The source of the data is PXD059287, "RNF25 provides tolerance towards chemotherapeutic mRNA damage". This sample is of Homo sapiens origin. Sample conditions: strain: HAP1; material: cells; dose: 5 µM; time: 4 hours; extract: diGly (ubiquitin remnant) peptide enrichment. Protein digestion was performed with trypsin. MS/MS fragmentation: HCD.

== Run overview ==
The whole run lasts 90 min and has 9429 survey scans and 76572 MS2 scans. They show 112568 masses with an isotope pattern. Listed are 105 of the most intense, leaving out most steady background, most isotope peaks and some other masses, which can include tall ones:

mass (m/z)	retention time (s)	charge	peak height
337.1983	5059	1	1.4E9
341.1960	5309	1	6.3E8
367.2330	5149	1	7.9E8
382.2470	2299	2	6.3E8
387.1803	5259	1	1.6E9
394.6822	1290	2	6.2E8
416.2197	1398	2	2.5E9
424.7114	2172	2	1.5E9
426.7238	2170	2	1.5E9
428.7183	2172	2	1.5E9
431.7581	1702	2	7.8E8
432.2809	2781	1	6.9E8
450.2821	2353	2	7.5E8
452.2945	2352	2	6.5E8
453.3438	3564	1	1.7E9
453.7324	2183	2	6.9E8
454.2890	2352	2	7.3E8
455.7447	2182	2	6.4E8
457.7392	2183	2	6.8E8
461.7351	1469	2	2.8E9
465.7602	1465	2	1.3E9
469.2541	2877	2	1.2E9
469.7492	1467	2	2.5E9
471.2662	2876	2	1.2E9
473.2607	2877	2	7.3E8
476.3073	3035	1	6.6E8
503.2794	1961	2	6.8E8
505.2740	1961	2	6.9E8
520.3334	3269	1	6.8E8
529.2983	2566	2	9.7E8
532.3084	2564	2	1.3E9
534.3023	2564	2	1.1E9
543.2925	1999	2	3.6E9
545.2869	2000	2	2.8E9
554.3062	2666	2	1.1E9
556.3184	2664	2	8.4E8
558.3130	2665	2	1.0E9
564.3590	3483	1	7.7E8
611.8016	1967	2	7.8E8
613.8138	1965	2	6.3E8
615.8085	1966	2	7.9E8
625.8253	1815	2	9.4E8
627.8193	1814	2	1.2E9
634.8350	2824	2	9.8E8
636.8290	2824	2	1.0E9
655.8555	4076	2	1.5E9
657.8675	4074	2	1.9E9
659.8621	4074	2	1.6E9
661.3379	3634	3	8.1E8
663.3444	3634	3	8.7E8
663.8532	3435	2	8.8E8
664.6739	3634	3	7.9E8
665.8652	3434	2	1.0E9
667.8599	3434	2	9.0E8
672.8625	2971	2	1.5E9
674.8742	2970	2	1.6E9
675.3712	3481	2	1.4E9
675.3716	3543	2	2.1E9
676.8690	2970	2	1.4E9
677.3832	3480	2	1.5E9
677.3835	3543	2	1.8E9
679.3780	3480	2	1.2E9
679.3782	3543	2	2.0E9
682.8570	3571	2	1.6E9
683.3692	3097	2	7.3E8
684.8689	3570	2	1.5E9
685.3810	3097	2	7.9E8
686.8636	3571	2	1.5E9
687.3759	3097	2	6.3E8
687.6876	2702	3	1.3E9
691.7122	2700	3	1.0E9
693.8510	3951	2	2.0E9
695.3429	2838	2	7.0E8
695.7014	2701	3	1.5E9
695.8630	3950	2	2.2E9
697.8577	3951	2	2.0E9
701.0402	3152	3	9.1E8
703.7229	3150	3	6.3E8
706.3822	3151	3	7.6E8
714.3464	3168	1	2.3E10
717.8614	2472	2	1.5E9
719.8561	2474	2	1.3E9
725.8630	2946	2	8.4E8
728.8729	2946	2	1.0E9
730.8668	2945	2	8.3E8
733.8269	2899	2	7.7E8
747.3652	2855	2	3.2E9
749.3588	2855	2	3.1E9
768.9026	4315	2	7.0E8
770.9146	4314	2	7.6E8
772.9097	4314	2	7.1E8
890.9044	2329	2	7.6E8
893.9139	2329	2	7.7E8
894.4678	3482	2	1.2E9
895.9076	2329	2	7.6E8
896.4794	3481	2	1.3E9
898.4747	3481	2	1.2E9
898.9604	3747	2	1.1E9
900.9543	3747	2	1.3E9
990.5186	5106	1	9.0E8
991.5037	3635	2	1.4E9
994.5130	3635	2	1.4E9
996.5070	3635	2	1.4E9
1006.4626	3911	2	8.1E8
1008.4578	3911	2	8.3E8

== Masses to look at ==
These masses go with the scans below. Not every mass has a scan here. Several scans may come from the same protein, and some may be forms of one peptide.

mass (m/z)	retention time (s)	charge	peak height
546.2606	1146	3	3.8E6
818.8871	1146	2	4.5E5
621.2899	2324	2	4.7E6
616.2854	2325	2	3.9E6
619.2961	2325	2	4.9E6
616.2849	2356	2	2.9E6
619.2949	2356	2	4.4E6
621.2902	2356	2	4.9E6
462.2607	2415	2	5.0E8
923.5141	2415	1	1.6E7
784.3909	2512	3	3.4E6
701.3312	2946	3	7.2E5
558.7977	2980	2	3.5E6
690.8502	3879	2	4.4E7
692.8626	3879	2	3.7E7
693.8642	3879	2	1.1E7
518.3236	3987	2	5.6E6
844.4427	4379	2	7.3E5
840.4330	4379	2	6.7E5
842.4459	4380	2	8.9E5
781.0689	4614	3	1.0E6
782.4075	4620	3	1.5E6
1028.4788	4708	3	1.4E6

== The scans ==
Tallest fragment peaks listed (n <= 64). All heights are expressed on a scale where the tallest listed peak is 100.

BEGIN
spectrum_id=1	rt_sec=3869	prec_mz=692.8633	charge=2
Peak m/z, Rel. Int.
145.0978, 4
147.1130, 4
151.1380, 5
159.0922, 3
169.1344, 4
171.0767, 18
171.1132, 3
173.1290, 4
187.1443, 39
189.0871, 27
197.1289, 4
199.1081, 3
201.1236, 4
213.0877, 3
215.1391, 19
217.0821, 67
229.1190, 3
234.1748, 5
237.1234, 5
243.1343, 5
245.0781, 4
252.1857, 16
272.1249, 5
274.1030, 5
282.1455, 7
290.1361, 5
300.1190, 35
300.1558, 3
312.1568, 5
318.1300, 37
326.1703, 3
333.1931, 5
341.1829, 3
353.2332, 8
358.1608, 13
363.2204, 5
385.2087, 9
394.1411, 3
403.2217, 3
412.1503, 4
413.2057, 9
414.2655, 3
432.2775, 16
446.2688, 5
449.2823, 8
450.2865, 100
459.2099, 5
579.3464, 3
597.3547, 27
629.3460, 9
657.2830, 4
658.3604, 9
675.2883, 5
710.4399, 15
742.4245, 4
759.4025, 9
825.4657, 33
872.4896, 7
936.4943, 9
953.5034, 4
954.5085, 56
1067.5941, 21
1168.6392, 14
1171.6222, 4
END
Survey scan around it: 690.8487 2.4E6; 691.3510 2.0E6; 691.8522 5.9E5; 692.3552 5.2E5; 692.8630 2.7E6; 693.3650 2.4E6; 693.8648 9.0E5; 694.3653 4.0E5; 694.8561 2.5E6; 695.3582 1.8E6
Peak assignments: y1 +K[Label:2H(4)] at 151.1380, y2 +T at 252.1857, y3 +T at 353.2332, y4 +P at 450.2865, y5 +F at 597.3547, y6 +L at 710.4399, y7 +D at 825.4657, y8 +E at 954.5085, y9 +L at 1067.5941, y10 +T at 1168.6392, b2 +TD at 217.0821, b3 +T at 318.1300, b6 +LED at 675.2883, y2-H2O at 234.1748, y4-H2O at 432.2775, y5-H2O at 579.3464, y8-H2O at 936.4943, b3-H2O at 300.1190, b4-H2O at 413.2057, a2 at 189.0871, a3 at 290.1361, int PT-CO at 171.1132, int TL-CO at 187.1443, int TL-H2O at 197.1289, int PT at 199.1081, int DL-CO at 201.1236, int TL at 215.1391, int DL at 229.1190, int LE at 243.1343, int ED at 245.0781, int PTT-H2O at 282.1455, int PTT at 300.1558, int LED at 358.1608, int DTLE at 459.2099
Suggested sequence: TDTLEDLFPTTK[Label:2H(4)] (almost certain)
Source protein: X-ray repair cross-complementing protein 5 (XRCC5, P13010)

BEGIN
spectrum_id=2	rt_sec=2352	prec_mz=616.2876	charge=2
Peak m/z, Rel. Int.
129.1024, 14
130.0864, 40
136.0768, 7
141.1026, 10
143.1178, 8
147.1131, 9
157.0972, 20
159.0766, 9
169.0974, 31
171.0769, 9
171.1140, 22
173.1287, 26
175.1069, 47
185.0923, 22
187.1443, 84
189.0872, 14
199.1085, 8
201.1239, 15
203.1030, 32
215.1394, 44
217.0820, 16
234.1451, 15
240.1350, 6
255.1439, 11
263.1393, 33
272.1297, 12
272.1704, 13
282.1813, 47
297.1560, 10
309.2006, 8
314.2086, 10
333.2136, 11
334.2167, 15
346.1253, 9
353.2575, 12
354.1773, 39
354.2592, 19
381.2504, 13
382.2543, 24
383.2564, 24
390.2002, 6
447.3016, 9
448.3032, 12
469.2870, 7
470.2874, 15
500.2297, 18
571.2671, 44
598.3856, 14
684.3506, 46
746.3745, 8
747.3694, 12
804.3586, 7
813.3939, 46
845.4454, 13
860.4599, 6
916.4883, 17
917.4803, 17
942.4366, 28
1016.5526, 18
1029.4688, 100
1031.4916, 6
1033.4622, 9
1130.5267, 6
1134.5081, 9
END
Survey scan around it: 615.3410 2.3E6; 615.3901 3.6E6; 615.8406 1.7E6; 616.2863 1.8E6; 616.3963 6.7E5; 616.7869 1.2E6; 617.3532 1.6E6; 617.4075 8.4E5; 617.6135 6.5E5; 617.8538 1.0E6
Peak assignments: y2 +PR at 272.1704, y3 +C[+125.0477] at 500.2297, y4 +A at 571.2671, y5 +L at 684.3506, y6 +E at 813.3939, y7 +E at 942.4366, y8 +S at 1029.4688, y9 +T at 1130.5267, b2 +TT at 203.1030, y2-NH3 at 255.1439, b2-H2O at 185.0923, a2 at 175.1069, int SEE at 346.1253
Suggested sequence: TTSEELAC[+125.0477]PR (highly likely)
Source protein: Exportin-6 (XPO6, Q96QU8)

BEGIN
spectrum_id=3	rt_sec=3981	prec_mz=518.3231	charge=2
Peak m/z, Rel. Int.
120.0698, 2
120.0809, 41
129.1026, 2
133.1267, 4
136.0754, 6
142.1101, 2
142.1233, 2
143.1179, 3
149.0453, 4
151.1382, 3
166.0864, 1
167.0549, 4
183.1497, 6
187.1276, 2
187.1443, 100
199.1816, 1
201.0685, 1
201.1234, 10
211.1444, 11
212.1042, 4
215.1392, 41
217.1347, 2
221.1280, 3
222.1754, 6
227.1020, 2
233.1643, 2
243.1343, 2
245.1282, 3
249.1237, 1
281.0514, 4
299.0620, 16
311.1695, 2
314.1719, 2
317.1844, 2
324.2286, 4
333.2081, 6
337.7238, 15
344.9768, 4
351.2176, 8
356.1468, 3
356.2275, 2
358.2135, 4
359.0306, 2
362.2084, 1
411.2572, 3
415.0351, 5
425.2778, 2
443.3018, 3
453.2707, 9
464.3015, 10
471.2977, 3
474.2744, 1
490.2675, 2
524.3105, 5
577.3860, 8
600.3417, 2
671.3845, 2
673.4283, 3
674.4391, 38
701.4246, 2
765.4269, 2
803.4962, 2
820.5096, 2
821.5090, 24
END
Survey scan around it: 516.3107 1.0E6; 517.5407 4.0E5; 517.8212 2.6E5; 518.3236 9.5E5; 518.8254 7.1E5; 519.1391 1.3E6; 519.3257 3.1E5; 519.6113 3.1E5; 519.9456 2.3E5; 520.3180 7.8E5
Peak assignments: y1 +K[Label:2H(4)] at 151.1382, y2 +A at 222.1754, y3 +E at 351.2176, y4 +I at 464.3015, y5 +L at 577.3860, y6 +P at 674.4391, y6++ at 337.7238, y7 +F at 821.5090, y7++ at 411.2572, b2 +TL at 215.1392, b3 +F at 362.2084, y1-H2O at 133.1267, y3-H2O at 333.2081, y7-H2O at 803.4962, a2 at 187.1443, int PL-CO at 183.1497, int PL at 211.1444, int FP-CO at 217.1347, int IE at 243.1343, int FP at 245.1282, int IEA at 314.1719, int PLI at 324.2286, int LFP at 358.2135, int PLIE at 453.2707, int LFPL at 471.2977, int PLIEA at 524.3105, Imm-F at 120.0809
Suggested sequence: TLFPLIEAK[Label:2H(4)] (almost certain)
Source protein: X-ray repair cross-complementing protein 5 (XRCC5, P13010)

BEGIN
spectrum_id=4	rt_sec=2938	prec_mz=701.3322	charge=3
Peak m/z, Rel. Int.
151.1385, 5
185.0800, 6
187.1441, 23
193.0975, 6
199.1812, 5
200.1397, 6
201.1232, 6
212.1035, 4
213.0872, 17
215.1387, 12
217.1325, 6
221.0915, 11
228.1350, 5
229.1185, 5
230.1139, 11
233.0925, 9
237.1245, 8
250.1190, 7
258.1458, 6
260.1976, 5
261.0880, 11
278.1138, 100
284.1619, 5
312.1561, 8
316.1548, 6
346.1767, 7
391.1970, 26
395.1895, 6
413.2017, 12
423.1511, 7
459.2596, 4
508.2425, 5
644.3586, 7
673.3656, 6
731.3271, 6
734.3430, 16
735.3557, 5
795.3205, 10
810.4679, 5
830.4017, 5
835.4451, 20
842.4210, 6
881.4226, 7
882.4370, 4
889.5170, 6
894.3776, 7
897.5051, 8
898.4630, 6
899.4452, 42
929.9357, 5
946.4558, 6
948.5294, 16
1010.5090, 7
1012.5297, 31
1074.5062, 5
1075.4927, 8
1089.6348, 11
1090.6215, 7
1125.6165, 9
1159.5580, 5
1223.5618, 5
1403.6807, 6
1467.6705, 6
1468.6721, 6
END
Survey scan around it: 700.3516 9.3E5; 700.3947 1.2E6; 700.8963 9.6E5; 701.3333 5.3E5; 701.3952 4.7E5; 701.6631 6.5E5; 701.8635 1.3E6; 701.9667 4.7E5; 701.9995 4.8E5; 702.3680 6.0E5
Peak assignments: y6 at 795.3205, y7 +V at 894.3776, y9 +SK[GG] at 1223.5618, y11 +PF at 1467.6705, y11++ at 734.3430, b2 +YG at 221.0915, b4 +SD at 423.1511, y9-CH4SO at 1159.5580, y11-CH4SO at 1403.6807, a2 at 193.0975, y11 isotope at 1468.6721
Suggested sequence: YGSDIVPFSK[GG]VDEEQM[Oxidation]K (highly likely); YGSDIVPFSKVDEEQM[Oxidation]K[GG] (less likely)
The fragments leave the site open.
Source protein: X-ray repair cross-complementing protein 5 (XRCC5, P13010)

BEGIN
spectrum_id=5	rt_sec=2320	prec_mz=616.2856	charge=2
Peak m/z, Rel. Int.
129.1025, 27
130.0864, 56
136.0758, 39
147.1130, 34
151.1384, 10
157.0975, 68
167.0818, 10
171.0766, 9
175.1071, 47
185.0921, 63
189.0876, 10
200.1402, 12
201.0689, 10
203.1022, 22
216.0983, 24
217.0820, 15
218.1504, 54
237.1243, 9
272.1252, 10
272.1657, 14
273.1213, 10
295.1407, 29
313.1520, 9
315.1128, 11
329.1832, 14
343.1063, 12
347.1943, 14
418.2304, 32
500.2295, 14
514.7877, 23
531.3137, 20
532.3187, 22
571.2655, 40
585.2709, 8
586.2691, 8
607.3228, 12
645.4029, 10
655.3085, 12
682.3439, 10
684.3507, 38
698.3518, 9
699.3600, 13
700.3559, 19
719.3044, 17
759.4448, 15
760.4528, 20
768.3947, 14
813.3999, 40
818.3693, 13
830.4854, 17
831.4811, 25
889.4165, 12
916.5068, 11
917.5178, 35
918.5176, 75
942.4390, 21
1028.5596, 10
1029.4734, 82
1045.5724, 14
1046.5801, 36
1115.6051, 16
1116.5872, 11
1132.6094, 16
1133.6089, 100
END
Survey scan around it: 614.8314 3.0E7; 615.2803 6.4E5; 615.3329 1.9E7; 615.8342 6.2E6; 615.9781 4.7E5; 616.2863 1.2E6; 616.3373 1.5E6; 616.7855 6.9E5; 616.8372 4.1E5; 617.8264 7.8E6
The same precursor as scan 2. Shared peaks include that scan's b2, y3, y4, y5, y6, y7 and y8.
Peak assignments: y3 +C[+125.0477]PR at 500.2295, y4 +A at 571.2655, y5 +L at 684.3507, y6 +E at 813.3999, y7 +E at 942.4390, y8 +S at 1029.4734, b2 +TT at 203.1022, b2-H2O at 185.0921, b3-H2O at 272.1252, a2 at 175.1071
Suggested sequence: TTSEELAC[+125.0477]PR (highly likely)
Source protein: Exportin-6 (XPO6, Q96QU8)

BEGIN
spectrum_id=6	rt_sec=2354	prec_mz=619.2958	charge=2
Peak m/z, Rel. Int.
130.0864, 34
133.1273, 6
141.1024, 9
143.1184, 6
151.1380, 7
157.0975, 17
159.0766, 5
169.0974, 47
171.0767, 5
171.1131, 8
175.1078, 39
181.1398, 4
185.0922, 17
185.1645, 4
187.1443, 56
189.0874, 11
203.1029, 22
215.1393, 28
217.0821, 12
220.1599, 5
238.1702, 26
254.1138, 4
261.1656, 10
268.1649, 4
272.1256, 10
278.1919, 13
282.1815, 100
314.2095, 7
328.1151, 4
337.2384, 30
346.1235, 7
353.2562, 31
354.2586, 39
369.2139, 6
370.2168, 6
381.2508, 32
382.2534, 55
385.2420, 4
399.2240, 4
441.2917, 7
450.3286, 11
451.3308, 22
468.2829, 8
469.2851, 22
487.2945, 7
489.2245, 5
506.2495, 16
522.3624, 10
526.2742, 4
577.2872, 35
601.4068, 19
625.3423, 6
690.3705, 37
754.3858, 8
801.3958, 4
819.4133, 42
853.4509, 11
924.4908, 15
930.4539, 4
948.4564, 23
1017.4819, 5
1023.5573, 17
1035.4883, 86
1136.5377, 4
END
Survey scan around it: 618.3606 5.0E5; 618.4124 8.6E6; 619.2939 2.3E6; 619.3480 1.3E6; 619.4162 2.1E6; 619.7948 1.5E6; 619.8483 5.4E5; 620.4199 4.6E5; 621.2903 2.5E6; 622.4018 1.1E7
Relative to scan 2, the neutral mass is about 6.02 Da heavier. Shared peaks include scan 2's b2. Moved by the same mass: that scan's y2 to 278.1919, y3 to 506.2495, y4 to 577.2872, y5 to 690.3705, y6 to 819.4133.
Peak assignments: y1 +R[+6.0201] at 181.1398, y2 +P at 278.1919, y3 +C[+125.0477] at 506.2495, y4 +A at 577.2872, y5 +L at 690.3705, y6 +E at 819.4133, y7 +E at 948.4564, y8 +S at 1035.4883, y9 +T at 1136.5377, b2 +TT at 203.1029, y2-NH3 at 261.1656, y3-NH3 at 489.2245, y6-H2O at 801.3958, y7-H2O at 930.4539, y8-H2O at 1017.4819, b2-H2O at 185.0922, b3-H2O at 272.1256, a2 at 175.1078, int SEE-H2O at 328.1151, int SEE at 346.1235
Suggested sequence: TTSEELAC[+125.0477]PR[+6.0201] (highly likely)
Source protein: Exportin-6 (XPO6, Q96QU8)

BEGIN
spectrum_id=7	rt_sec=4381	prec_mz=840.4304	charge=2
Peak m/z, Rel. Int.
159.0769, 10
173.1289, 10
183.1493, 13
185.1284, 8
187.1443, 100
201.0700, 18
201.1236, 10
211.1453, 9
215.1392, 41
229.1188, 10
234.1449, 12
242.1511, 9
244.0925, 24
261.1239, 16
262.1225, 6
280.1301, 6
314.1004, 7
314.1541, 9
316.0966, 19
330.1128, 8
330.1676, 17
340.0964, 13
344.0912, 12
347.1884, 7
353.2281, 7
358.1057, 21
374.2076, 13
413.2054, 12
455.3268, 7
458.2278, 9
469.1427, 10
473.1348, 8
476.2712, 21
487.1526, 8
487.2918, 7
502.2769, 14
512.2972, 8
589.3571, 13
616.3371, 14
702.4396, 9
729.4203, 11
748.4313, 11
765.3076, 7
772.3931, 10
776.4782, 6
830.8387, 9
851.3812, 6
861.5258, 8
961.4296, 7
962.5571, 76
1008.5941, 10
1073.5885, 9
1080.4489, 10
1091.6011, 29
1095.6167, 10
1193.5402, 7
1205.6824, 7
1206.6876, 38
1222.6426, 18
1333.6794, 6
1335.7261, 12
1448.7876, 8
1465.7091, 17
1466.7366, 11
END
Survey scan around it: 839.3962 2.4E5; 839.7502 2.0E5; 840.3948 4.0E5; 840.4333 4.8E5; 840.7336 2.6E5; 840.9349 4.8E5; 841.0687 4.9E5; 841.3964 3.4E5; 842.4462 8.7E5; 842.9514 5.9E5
Peak assignments: y2 +SK at 234.1449, y4 +EL at 476.2712, y5 +I at 589.3571, y6 +L at 702.4396, y8 +PY at 962.5571, y9 +E at 1091.6011, y10 +M at 1222.6426, b2 +TL at 215.1392, b3 +D at 330.1676, b4 +Q at 458.2278, y9-H2O at 1073.5885, y11-NH3 at 1333.6794, a2 at 187.1443, int LS-CO at 173.1289, int LS at 201.1236, int LD at 229.1188, int DQ at 244.0925, int PY at 261.1239, int PYL at 374.2076, int PYLI at 487.2918, int PYLIE at 616.3371, int PYLIEL at 729.4203
Suggested sequence: TLDQMEPYLIELSK (almost certain)
Source protein: Diphthine--ammonia ligase (DPH6, Q7L8W6)

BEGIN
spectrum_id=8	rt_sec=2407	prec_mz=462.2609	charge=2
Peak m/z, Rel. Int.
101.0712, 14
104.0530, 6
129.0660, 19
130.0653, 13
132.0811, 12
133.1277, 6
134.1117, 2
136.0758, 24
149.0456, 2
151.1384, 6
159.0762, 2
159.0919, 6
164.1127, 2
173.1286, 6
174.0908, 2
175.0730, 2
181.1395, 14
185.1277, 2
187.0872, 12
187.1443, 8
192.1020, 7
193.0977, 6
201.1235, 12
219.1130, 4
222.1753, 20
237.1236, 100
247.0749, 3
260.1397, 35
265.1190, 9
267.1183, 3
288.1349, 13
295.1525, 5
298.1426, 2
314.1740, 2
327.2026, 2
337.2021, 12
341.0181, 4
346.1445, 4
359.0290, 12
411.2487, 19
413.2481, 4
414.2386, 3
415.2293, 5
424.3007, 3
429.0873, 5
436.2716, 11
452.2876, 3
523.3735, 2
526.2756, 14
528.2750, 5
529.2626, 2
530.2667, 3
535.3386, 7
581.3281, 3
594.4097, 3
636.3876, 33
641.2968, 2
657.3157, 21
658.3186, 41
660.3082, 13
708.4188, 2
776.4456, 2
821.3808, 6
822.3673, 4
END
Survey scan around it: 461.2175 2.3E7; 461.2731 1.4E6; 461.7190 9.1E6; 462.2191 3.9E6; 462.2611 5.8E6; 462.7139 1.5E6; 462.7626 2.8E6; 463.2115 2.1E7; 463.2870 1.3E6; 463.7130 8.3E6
Peak assignments: y1 +K[Label:2H(4)] at 151.1384, y2 +A at 222.1753, y3 +D at 337.2021, y4 +V at 436.2716, y5 +V at 535.3386, y6 +T at 636.3876, b2 +TW at 288.1349, y1-H2O at 133.1277, y1-NH3 at 134.1117, a2 at 260.1397, int VVD at 314.1740, Imm-W at 159.0919
Suggested sequence: TWTVVDAK[Label:2H(4)] (almost certain)
Source protein: X-ray repair cross-complementing protein 5 (XRCC5, P13010)

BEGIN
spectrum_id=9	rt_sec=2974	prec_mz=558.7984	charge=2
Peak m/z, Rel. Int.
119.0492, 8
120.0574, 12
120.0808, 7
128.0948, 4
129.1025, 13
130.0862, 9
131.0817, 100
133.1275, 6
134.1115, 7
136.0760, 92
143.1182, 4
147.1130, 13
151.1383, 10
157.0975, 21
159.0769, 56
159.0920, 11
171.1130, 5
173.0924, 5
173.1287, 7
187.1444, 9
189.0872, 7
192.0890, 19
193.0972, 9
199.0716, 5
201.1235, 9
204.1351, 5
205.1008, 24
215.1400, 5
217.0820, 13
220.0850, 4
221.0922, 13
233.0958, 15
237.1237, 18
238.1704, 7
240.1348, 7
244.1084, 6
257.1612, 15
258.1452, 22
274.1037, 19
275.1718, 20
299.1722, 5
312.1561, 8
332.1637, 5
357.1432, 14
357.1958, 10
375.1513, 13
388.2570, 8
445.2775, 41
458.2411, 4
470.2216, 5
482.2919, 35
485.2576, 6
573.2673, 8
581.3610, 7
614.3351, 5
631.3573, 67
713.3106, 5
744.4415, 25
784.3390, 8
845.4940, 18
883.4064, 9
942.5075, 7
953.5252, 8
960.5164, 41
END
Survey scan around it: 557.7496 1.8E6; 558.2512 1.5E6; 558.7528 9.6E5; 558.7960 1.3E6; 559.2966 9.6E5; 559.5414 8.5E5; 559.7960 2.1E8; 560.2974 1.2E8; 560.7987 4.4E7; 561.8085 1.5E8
Peak assignments: y1 +K[Label:2H(4)] at 151.1383, y2 +S at 238.1704, y4 +PF at 482.2919, y5 +V at 581.3610, y9 at 953.5252, b2 +YG at 221.0922, y1-H2O at 133.1275, y1-NH3 at 134.1115, a2 at 193.0972, Imm-F at 120.0808, Imm-Y at 136.0760
Suggested sequence: YGSDIVPFSK[Label:2H(4)] (highly likely)
Source protein: X-ray repair cross-complementing protein 5 (XRCC5, P13010)

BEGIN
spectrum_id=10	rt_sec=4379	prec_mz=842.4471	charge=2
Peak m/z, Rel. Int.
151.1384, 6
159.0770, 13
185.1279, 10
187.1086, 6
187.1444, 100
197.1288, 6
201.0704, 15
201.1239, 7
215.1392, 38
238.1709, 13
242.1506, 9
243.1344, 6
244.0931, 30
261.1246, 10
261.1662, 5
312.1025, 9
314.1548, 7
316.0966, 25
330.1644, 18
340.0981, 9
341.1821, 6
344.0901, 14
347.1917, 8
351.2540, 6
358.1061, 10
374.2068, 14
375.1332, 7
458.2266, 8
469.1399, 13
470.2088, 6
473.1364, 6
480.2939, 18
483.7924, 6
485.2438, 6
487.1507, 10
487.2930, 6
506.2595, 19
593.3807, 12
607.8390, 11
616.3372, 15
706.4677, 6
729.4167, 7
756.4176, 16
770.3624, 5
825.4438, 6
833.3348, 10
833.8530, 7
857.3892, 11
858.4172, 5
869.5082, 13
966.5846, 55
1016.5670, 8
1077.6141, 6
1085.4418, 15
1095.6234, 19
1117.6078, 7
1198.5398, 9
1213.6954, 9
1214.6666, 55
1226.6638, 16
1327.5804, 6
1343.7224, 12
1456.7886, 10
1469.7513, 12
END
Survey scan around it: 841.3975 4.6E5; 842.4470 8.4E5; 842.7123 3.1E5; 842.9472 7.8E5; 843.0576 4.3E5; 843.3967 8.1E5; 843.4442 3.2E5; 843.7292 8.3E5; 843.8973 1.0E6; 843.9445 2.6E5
Compared with scan 7, the neutral mass is about 4.03 Da heavier. Recurring here: that scan's b2, b3 and b4. Shifted by that mass: scan 7's y2 to 238.1709, y4 to 480.2939, y5 to 593.3807, y6 to 706.4677, y8 to 966.5846.
Peak assignments: y1 +K[Label:2H(4)] at 151.1384, y2 +S at 238.1709, y3 +L at 351.2540, y4 +E at 480.2939, y5 +I at 593.3807, y6 +L at 706.4677, y8 +PY at 966.5846, y8++ at 483.7924, y9 +E at 1095.6234, y10 +M at 1226.6638, y12 +DQ at 1469.7513, b2 +TL at 215.1392, b3 +D at 330.1644, b4 +Q at 458.2266, y9-H2O at 1077.6141, b2-H2O at 197.1288, a2 at 187.1444, int PYL at 374.2068, int DQM at 375.1332, int PYLI at 487.2930, int PYLIE at 616.3372, int PYLIEL at 729.4167
Suggested sequence: TLDQMEPYLIELSK[Label:2H(4)] (almost certain)
Source protein: Diphthine--ammonia ligase (DPH6, Q7L8W6)

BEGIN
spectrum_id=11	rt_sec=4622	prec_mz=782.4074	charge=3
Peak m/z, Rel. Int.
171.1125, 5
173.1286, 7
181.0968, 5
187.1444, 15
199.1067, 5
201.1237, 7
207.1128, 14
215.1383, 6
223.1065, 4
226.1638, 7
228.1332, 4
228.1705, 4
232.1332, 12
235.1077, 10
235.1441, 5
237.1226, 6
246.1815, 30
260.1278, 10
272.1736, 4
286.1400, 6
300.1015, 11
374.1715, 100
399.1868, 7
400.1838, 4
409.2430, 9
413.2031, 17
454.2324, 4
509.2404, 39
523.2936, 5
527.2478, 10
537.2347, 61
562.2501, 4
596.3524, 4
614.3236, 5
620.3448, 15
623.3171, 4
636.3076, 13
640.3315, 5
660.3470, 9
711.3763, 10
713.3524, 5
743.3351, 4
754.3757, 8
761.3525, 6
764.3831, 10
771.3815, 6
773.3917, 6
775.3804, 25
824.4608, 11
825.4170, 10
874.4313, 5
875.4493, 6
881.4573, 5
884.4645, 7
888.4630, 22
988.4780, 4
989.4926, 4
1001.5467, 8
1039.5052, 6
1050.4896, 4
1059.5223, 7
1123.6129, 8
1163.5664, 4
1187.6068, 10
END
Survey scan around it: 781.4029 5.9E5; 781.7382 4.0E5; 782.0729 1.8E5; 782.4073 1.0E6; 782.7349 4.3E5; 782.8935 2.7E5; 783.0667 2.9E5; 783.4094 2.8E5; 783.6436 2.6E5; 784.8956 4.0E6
Peak assignments: y2 +AK[Label:13C(6)15N(2)] at 226.1638, y6 at 660.3470, y7 +D at 775.3804, y8 +I at 888.4630, y9 +L at 1001.5467, y11 +DA at 1187.6068, b2 +YA at 235.1077, b5 +PTE at 562.2501, b7 +AQ at 761.3525, b8 +L at 874.4313, b9 +N at 988.4780, b10 +A at 1059.5223, y6-CH4SO at 596.3524, y7-CH4SO at 711.3763, y8-CH4SO at 824.4608, y11-CH4SO at 1123.6129, b7-H2O at 743.3351, a2 at 207.1128
Suggested sequence: YAPTEAQLNAVDALIDSM[Oxidation]SLAK[Label:13C(6)15N(2)] (highly likely)
Source protein: X-ray repair cross-complementing protein 5 (XRCC5, P13010)

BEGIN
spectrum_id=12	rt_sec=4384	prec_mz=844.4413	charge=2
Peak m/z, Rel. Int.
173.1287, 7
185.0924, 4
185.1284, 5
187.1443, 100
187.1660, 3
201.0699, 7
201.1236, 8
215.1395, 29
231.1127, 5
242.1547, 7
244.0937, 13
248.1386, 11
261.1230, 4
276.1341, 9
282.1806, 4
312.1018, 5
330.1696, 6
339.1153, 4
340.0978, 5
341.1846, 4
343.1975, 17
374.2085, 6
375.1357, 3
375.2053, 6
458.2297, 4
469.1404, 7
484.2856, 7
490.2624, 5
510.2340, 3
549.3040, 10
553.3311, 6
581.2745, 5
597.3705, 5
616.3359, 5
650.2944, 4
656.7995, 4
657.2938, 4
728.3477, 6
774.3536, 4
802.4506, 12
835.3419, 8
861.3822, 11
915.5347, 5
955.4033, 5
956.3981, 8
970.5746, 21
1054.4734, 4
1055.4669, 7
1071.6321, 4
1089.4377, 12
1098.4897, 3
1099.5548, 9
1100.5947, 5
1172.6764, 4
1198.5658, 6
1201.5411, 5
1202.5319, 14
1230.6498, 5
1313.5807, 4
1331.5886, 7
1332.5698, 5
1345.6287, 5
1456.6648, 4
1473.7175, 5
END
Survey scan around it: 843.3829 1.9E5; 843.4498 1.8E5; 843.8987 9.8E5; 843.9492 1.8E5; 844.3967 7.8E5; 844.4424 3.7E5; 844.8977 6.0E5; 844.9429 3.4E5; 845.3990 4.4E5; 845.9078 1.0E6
Against scan 7, this peptide measures about 8.02 Da heavier. Recurring here: that scan's b2, b3 and b4. Moved by the same mass: that scan's y4 to 484.2856, y5 to 597.3705, y8 to 970.5746, y10 to 1230.6498.
Peak assignments: y2 +SK[Label:13C(6)15N(2)] at 242.1547, y4 +EL at 484.2856, y5 +I at 597.3705, y8 +PYL at 970.5746, y10 +ME at 1230.6498, y12 +DQ at 1473.7175, b2 +TL at 215.1395, b3 +D at 330.1696, b4 +Q at 458.2297, a2 at 187.1443, int PYL at 374.2085, int DQM at 375.1357, int PYLIE at 616.3359
Suggested sequence: TLDQMEPYLIELSK[Label:13C(6)15N(2)] (almost certain)
Source protein: Diphthine--ammonia ligase (DPH6, Q7L8W6)

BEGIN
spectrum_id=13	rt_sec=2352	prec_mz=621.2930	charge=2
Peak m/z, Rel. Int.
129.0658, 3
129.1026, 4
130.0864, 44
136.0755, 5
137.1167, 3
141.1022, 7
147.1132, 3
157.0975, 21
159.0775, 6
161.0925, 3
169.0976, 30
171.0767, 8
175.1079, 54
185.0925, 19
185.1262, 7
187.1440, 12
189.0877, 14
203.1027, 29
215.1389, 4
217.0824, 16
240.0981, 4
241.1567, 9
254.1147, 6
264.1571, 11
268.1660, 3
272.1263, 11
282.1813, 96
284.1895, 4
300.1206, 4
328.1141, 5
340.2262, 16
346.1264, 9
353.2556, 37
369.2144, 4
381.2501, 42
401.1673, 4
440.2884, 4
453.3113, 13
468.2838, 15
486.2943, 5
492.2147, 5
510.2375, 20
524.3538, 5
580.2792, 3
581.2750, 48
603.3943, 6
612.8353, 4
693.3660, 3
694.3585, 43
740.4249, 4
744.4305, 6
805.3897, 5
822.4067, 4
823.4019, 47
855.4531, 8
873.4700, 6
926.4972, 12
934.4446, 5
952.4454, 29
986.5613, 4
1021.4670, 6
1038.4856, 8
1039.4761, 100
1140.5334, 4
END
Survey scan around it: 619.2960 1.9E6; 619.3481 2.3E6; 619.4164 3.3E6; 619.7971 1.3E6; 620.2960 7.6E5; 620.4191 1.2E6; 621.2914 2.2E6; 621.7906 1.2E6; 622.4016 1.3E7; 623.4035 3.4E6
Compared with scan 2, this peptide measures about 10.01 Da heavier. Shared peaks include that scan's b2. Shifted by that mass: scan 2's y2 to 282.1813, y3 to 510.2375, y4 to 581.2750, y5 to 694.3585, y6 to 823.4019.
Peak assignments: y1 +R[+10.0083] at 185.1262, y2 +P at 282.1813, y3 +C[+125.0477] at 510.2375, y4 +A at 581.2750, y5 +L at 694.3585, y6 +E at 823.4019, y7 +E at 952.4454, y8 +S at 1039.4761, y9 +T at 1140.5334, b2 +TT at 203.1027, y6-H2O at 805.3897, y8-H2O at 1021.4670, b2-H2O at 185.0925, b3-H2O at 272.1263, b4-H2O at 401.1673, a2 at 175.1079, int TS-CO at 161.0925, int TS-H2O at 171.0767, int TS at 189.0877, int SE at 217.0824, int SEE-H2O at 328.1141, int SEE at 346.1264
Suggested sequence: TTSEELAC[+125.0477]PR[+10.0083] (highly likely)
Source protein: Exportin-6 (XPO6, Q96QU8)

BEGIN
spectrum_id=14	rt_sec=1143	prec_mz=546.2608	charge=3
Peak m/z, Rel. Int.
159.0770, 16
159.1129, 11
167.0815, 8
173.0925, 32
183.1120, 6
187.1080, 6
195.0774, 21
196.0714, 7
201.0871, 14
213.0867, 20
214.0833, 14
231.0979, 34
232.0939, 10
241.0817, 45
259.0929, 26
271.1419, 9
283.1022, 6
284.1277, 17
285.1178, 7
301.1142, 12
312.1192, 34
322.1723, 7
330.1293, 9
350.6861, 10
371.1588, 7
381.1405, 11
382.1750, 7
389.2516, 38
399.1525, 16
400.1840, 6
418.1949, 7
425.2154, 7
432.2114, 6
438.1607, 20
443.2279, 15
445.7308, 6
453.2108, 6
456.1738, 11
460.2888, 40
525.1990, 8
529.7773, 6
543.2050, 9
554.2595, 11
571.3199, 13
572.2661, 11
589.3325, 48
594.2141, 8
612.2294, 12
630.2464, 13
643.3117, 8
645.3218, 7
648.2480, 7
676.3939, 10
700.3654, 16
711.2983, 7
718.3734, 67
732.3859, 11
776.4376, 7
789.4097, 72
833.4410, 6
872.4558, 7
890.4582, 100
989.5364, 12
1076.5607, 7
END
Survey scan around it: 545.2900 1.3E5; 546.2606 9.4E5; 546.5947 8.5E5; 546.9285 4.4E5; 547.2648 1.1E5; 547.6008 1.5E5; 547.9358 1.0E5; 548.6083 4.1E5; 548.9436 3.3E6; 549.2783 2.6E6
Peak assignments: y2 +K[GG]K at 389.2516, y3 +A at 460.2888, y4 +E at 589.3325, y5 +E at 718.3734, y6 +A at 789.4097, y7 +T at 890.4582, y7++ at 445.7308, y8 +V at 989.5364, y9 +S at 1076.5607, b2 +EE at 259.0929, b3 +A at 330.1293, b7 at 648.2480, y4-H2O at 571.3199, y5-H2O at 700.3654, y5-H2O++ at 350.6861, y7-H2O at 872.4558, y9-H2O++ at 529.7773, y12-H2O++ at 645.3218, b2-H2O at 241.0817, b3-H2O at 312.1192, b4-H2O at 399.1525, b5-H2O at 456.1738, b6-H2O at 543.2050, a2 at 231.0979, int AS at 159.0770, int SV-CO at 159.1129, int TA at 173.0925, int SV at 187.1080, int EA at 201.0871, int SGS-H2O at 214.0833, int SGS at 232.0939, int EAK[GG]-H2O at 425.2154, int EAK[GG] at 443.2279, int EEAK[GG] at 572.2661
Suggested sequence: EEASGSSVTAEEAK[GG]K (almost certain)
Source protein: X-ray repair cross-complementing protein 5 (XRCC5, P13010)

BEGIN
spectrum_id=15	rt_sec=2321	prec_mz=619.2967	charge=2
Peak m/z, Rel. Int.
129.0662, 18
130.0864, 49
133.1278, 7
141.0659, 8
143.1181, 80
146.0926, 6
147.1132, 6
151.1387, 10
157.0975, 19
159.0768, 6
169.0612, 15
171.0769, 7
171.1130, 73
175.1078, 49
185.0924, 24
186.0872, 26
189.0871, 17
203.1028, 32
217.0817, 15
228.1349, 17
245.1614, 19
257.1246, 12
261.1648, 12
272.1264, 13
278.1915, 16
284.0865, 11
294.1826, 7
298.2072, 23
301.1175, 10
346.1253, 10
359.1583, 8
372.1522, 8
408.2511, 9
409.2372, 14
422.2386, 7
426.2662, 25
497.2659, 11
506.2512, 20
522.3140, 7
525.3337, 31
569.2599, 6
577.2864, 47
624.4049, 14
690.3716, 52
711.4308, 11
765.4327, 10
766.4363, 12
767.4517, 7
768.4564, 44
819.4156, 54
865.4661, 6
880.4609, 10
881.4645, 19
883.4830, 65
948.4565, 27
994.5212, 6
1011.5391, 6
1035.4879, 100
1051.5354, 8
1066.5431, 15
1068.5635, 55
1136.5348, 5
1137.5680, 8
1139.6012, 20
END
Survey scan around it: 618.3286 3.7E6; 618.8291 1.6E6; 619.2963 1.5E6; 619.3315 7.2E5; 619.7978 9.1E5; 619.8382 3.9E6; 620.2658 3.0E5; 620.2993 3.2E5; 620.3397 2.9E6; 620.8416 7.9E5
Same precursor as scan 6. Shared peaks include that scan's y2, y3, y4, y5, y6, y7, y8 and y9.
Peak assignments: y2 +PR[+6.0201] at 278.1915, y3 +C[+125.0477] at 506.2512, y4 +A at 577.2864, y5 +L at 690.3716, y6 +E at 819.4156, y7 +E at 948.4565, y8 +S at 1035.4879, y9 +T at 1136.5348, b2 +TT at 203.1028, y2-NH3 at 261.1648, b2-H2O at 185.0924, b3-H2O at 272.1264, a2 at 175.1078, int SEE at 346.1253
Suggested sequence: TTSEELAC[+125.0477]PR[+6.0201] (highly likely)
Source protein: Exportin-6 (XPO6, Q96QU8)

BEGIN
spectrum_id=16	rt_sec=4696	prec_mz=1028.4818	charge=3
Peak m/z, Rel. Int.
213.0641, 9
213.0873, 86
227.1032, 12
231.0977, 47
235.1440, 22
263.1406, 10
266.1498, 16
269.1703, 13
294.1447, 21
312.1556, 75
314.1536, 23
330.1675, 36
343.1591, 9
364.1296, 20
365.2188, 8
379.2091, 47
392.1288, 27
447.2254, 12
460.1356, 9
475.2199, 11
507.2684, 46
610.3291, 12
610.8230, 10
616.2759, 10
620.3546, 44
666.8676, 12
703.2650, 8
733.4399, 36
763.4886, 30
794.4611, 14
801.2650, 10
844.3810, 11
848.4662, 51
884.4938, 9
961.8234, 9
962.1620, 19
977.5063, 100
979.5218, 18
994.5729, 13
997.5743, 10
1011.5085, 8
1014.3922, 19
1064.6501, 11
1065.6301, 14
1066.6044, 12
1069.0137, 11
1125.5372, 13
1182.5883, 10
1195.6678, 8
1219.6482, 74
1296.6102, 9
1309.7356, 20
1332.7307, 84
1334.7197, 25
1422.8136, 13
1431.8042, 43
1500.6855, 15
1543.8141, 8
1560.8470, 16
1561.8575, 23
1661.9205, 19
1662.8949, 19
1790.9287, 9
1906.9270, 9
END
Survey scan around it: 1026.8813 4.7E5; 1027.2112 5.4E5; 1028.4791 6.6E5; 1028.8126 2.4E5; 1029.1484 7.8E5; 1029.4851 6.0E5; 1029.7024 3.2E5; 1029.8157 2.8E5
Peak assignments: y3 +GFR at 379.2091, y4 +Q at 507.2684, y5 +I at 620.3546, y6 +I at 733.4399, y7 +D at 848.4662, y8 +E at 977.5063, y9 +K[+114.0429] at 1219.6482, y9++ at 610.3291, y10 +L at 1332.7307, y10++ at 666.8676, y11 +V at 1431.8042, y12 +E at 1560.8470, y14 +ET at 1790.9287, y18++ at 1125.5372, b2 +ET at 231.0977, b3 +V at 330.1675, y12-NH3 at 1543.8141, b2-H2O at 213.0873, b3-H2O at 312.1556, b4-H2O at 475.2199, int VY-CO at 235.1440, int VY at 263.1406, int YC[+125.0477] at 392.1288, int NDDD at 460.1356, y12 isotope at 1561.8575
Suggested sequence: ETVYC[+125.0477]LNDDDETEVLK[+114.0429]EDIIQGFR (highly likely)
Source protein: X-ray repair cross-complementing protein 5 (XRCC5, P13010)

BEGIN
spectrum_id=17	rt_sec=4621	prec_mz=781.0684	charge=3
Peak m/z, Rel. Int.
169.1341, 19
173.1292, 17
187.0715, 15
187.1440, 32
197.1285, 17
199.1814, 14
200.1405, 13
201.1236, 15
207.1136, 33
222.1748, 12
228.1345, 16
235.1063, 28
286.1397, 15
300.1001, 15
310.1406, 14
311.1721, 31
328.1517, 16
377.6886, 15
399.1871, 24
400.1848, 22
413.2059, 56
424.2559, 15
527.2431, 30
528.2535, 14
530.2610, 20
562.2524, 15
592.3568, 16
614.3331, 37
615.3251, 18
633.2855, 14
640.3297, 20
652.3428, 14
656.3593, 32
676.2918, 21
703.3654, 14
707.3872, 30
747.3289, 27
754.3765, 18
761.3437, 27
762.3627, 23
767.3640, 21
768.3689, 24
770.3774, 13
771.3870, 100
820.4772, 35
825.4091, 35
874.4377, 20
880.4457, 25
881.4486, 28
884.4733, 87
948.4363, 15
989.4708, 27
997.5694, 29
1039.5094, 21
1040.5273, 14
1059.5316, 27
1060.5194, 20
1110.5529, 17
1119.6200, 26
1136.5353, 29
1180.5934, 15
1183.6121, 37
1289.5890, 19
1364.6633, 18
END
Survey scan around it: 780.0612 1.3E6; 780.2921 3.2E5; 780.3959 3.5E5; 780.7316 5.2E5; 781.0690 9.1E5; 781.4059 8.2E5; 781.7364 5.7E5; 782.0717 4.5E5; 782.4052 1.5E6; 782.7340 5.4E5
Compared with scan 11, this peptide measures about 4.02 Da lighter. Shared peaks include that scan's b2, b5, b7, b8 and b10. Moved by the same mass: that scan's y11 to 1183.6121.
Peak assignments: y2 +AK[Label:2H(4)] at 222.1748, y6 at 656.3593, y7 +D at 771.3870, y8 +I at 884.4733, y9 +L at 997.5694, y11 +DA at 1183.6121, b2 +YA at 235.1063, b5 +PTE at 562.2524, b6 +A at 633.2855, b7 +Q at 761.3437, b8 +L at 874.4377, b10 +NA at 1059.5316, y6-CH4SO at 592.3568, y7-CH4SO at 707.3872, y7-NH3++ at 377.6886, y8-CH4SO at 820.4772, y11-CH4SO at 1119.6200, a2 at 207.1136, int AVD at 286.1397, int PTE-H2O at 310.1406, int PTE at 328.1517, int APTE at 399.1871, int NAVD at 400.1848, int PTEAQ at 527.2431, int PTEAQL at 640.3297
Suggested sequence: YAPTEAQLNAVDALIDSM[Oxidation]SLAK[Label:2H(4)] (almost certain)
Source protein: X-ray repair cross-complementing protein 5 (XRCC5, P13010)

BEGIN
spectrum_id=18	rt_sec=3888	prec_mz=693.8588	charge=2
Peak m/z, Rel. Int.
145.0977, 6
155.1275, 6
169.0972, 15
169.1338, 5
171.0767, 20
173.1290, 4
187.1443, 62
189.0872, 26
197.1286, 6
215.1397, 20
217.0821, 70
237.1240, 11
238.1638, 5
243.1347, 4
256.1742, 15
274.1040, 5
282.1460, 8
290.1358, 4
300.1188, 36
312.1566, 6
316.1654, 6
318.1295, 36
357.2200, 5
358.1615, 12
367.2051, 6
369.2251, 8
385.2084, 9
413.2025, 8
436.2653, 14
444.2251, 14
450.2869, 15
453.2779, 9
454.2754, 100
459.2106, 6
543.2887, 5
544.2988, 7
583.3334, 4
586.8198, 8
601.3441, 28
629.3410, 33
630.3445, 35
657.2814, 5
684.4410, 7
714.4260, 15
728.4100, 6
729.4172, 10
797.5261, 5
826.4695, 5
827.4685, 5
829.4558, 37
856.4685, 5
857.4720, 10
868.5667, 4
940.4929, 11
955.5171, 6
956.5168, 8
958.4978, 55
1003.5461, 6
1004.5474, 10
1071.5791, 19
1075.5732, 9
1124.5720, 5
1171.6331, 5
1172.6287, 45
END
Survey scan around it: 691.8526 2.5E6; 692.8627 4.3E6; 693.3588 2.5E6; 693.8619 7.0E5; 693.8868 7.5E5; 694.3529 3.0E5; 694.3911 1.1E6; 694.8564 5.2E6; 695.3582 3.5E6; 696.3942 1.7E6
Peak assignments: y7 at 827.4685, y8 +E at 956.5168, b2 +TD at 217.0821, b3 +T at 318.1295, b3-H2O at 300.1188, b4-H2O at 413.2025, b6-H2O at 657.2814, a2 at 189.0872, a3 at 290.1358
Suggested sequence: TDTLEDLFPTTK[Label:13C(6)] (about even)
Source protein: X-ray repair cross-complementing protein 5 (XRCC5, P13010), if the peptide is right

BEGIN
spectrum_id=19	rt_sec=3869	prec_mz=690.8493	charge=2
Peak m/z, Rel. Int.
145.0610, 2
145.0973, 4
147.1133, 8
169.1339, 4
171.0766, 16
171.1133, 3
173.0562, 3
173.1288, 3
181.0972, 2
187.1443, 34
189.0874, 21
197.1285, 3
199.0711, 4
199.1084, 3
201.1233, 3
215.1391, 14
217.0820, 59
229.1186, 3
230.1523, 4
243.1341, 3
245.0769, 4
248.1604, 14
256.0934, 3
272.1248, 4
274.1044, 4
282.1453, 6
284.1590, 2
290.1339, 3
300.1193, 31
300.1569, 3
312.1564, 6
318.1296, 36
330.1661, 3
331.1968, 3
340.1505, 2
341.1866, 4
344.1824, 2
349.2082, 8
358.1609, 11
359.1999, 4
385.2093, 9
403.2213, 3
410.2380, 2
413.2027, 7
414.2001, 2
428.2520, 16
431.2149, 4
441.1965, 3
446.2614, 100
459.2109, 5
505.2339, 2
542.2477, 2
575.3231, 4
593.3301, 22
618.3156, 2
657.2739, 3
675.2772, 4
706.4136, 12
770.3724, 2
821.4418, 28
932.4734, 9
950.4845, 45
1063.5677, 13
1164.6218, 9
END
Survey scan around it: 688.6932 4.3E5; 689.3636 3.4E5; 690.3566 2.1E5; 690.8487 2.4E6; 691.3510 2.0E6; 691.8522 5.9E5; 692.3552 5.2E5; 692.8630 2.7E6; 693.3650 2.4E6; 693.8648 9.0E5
Against scan 1, the neutral mass is about 4.03 Da lighter. Recurring here: that scan's b2, b3 and b6. Moved by the same mass: that scan's y1 to 147.1133, y2 to 248.1604, y3 to 349.2082, y4 to 446.2614, y5 to 593.3301.
Peak assignments: y1 +K at 147.1133, y2 +T at 248.1604, y3 +T at 349.2082, y4 +P at 446.2614, y5 +F at 593.3301, y6 +L at 706.4136, y7 +D at 821.4418, y8 +E at 950.4845, y9 +L at 1063.5677, y10 +T at 1164.6218, b2 +TD at 217.0820, b3 +T at 318.1296, b4 +L at 431.2149, b6 +ED at 675.2772, y2-H2O at 230.1523, y3-H2O at 331.1968, y4-H2O at 428.2520, y5-H2O at 575.3231, y8-H2O at 932.4734, b2-H2O at 199.0711, b3-H2O at 300.1193, b4-H2O at 413.2027, b5-H2O at 542.2477, b6-H2O at 657.2739, a2 at 189.0874, a3 at 290.1339, a4 at 403.2213, int PT-CO at 171.1133, int PT-H2O at 181.0972, int TL-CO at 187.1443, int TL-H2O at 197.1285, int PT at 199.1084, int DL-CO at 201.1233, int TL at 215.1391, int DL at 229.1186, int LE at 243.1341, int ED at 245.0769, int PTT-H2O at 282.1453, int PTT at 300.1569, int DTL-H2O at 312.1564, int DTL at 330.1661, int LED-H2O at 340.1505, int TLE at 344.1824, int LED at 358.1609, int DTLE at 459.2109
Suggested sequence: TDTLEDLFPTTK (almost certain)
Source protein: X-ray repair cross-complementing protein 5 (XRCC5, P13010)

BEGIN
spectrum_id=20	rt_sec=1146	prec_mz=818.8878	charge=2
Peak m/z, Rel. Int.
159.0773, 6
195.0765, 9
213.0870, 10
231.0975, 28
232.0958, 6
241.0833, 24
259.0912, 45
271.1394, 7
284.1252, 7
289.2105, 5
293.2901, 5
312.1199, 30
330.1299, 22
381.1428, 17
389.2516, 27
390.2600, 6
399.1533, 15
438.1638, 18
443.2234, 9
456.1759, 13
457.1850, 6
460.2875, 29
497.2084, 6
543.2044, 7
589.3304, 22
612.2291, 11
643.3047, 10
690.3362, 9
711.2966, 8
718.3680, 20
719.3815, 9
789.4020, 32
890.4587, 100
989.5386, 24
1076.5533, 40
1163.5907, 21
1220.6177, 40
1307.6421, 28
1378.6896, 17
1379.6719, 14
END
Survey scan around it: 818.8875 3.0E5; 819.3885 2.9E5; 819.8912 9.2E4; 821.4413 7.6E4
Same neutral mass as scan 14, in a different charge state and at about the same time. The peaks in common include that scan's y2, y3, y4, y5, y6, y7, y8 and y9.
Peak assignments: y2 +K[GG]K at 389.2516, y3 +A at 460.2875, y4 +E at 589.3304, y5 +E at 718.3680, y6 +A at 789.4020, y7 +T at 890.4587, y8 +V at 989.5386, y9 +S at 1076.5533, y10 +S at 1163.5907, y11 +G at 1220.6177, y12 +S at 1307.6421, y13 +A at 1378.6896, b2 +EE at 259.0912, b3 +A at 330.1299, b2-H2O at 241.0833, b3-H2O at 312.1199, b4-H2O at 399.1533, b5-H2O at 456.1759, b6-H2O at 543.2044, a2 at 231.0975, int AS at 159.0773, int EAK[GG] at 443.2234
Suggested sequence: EEASGSSVTAEEAK[GG]K (about even); EEASGSSVTAEEAKK[GG] (about even)
The fragments leave the site open.
Source protein: X-ray repair cross-complementing protein 5 (XRCC5, P13010)

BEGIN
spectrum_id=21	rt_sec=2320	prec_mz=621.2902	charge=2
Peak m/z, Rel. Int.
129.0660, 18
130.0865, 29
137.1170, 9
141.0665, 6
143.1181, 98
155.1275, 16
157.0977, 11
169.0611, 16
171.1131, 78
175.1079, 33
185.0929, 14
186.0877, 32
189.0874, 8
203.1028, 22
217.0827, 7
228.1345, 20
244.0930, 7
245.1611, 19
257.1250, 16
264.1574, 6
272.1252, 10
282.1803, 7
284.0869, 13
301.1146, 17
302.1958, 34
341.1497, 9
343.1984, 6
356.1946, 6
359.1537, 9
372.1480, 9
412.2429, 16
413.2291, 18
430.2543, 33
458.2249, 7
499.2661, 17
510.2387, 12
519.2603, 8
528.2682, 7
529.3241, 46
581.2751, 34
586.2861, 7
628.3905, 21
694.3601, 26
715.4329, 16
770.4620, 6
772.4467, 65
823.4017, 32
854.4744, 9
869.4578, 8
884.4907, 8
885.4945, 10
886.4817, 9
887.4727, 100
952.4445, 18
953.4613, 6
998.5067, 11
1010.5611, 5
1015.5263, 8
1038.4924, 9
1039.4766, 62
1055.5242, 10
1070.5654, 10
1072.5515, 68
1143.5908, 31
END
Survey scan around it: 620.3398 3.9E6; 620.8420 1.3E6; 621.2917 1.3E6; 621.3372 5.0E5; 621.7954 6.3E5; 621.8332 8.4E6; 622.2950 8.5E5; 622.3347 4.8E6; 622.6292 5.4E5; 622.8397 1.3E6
The same precursor as scan 13. Recurring here: scan 13's b2, y2, y3, y4, y5, y6, y7 and y8.
Peak assignments: y2 +PR[+10.0083] at 282.1803, y3 +C[+125.0477] at 510.2387, y4 +A at 581.2751, y5 +L at 694.3601, y6 +E at 823.4017, y7 +E at 952.4445, y8 +S at 1039.4766, b2 +TT at 203.1028, b2-H2O at 185.0929, b3-H2O at 272.1252, a2 at 175.1079
Suggested sequence: TTSEELAC[+125.0477]PR[+10.0083] (highly likely)
Source protein: Exportin-6 (XPO6, Q96QU8)

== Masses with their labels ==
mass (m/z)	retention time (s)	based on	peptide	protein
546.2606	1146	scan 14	EEASGSSVTAEEAK[GG]K	XRCC5
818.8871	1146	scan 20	EEASGSSVTAEEAK[GG]K (site uncertain)	XRCC5
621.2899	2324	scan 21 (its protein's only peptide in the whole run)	TTSEELAC[+125.0477]PR[+10.0083]	XPO6 (rests on one peptide)
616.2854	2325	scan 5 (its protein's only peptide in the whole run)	TTSEELAC[+125.0477]PR	XPO6 (rests on one peptide)
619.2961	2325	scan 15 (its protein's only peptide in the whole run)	TTSEELAC[+125.0477]PR[+6.0201]	XPO6 (rests on one peptide)
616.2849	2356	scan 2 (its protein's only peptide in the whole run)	TTSEELAC[+125.0477]PR	XPO6 (rests on one peptide)
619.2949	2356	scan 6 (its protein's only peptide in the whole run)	TTSEELAC[+125.0477]PR[+6.0201]	XPO6 (rests on one peptide)
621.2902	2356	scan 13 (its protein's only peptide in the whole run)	TTSEELAC[+125.0477]PR[+10.0083]	XPO6 (rests on one peptide)
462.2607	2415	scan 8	TWTVVDAK[Label:2H(4)]	XRCC5
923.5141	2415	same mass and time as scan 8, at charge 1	TWTVVDAK[Label:2H(4)]	XRCC5
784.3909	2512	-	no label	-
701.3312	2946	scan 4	YGSDIVPFSK[GG]VDEEQM[Oxidation]K (site uncertain)	XRCC5
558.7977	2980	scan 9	YGSDIVPFSK[Label:2H(4)]	XRCC5
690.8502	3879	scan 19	TDTLEDLFPTTK	XRCC5
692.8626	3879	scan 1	TDTLEDLFPTTK[Label:2H(4)]	XRCC5
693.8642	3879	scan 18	TDTLEDLFPTTK[Label:13C(6)] (only a guess)	XRCC5, if the peptide is right
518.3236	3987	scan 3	TLFPLIEAK[Label:2H(4)]	XRCC5
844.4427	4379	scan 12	TLDQMEPYLIELSK[Label:13C(6)15N(2)]	DPH6
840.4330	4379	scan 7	TLDQMEPYLIELSK	DPH6
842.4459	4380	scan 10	TLDQMEPYLIELSK[Label:2H(4)]	DPH6
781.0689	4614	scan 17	YAPTEAQLNAVDALIDSM[Oxidation]SLAK[Label:2H(4)]	XRCC5
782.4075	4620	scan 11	YAPTEAQLNAVDALIDSM[Oxidation]SLAK[Label:13C(6)15N(2)]	XRCC5
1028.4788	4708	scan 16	ETVYC[+125.0477]LNDDDETEVLK[+114.0429]EDIIQGFR	XRCC5

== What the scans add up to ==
- Scans 1, 3, 4, 8, 9, 11, 14, 16, 17, 19 and 20: 8 peptides of X-ray repair cross-complementing protein 5 (XRCC5, P13010). These scans cover residues 275-282, 292-332, 444-465, 470-481, 535-543 and 689-703 of its 732 residues. Scan 18 may belong here too.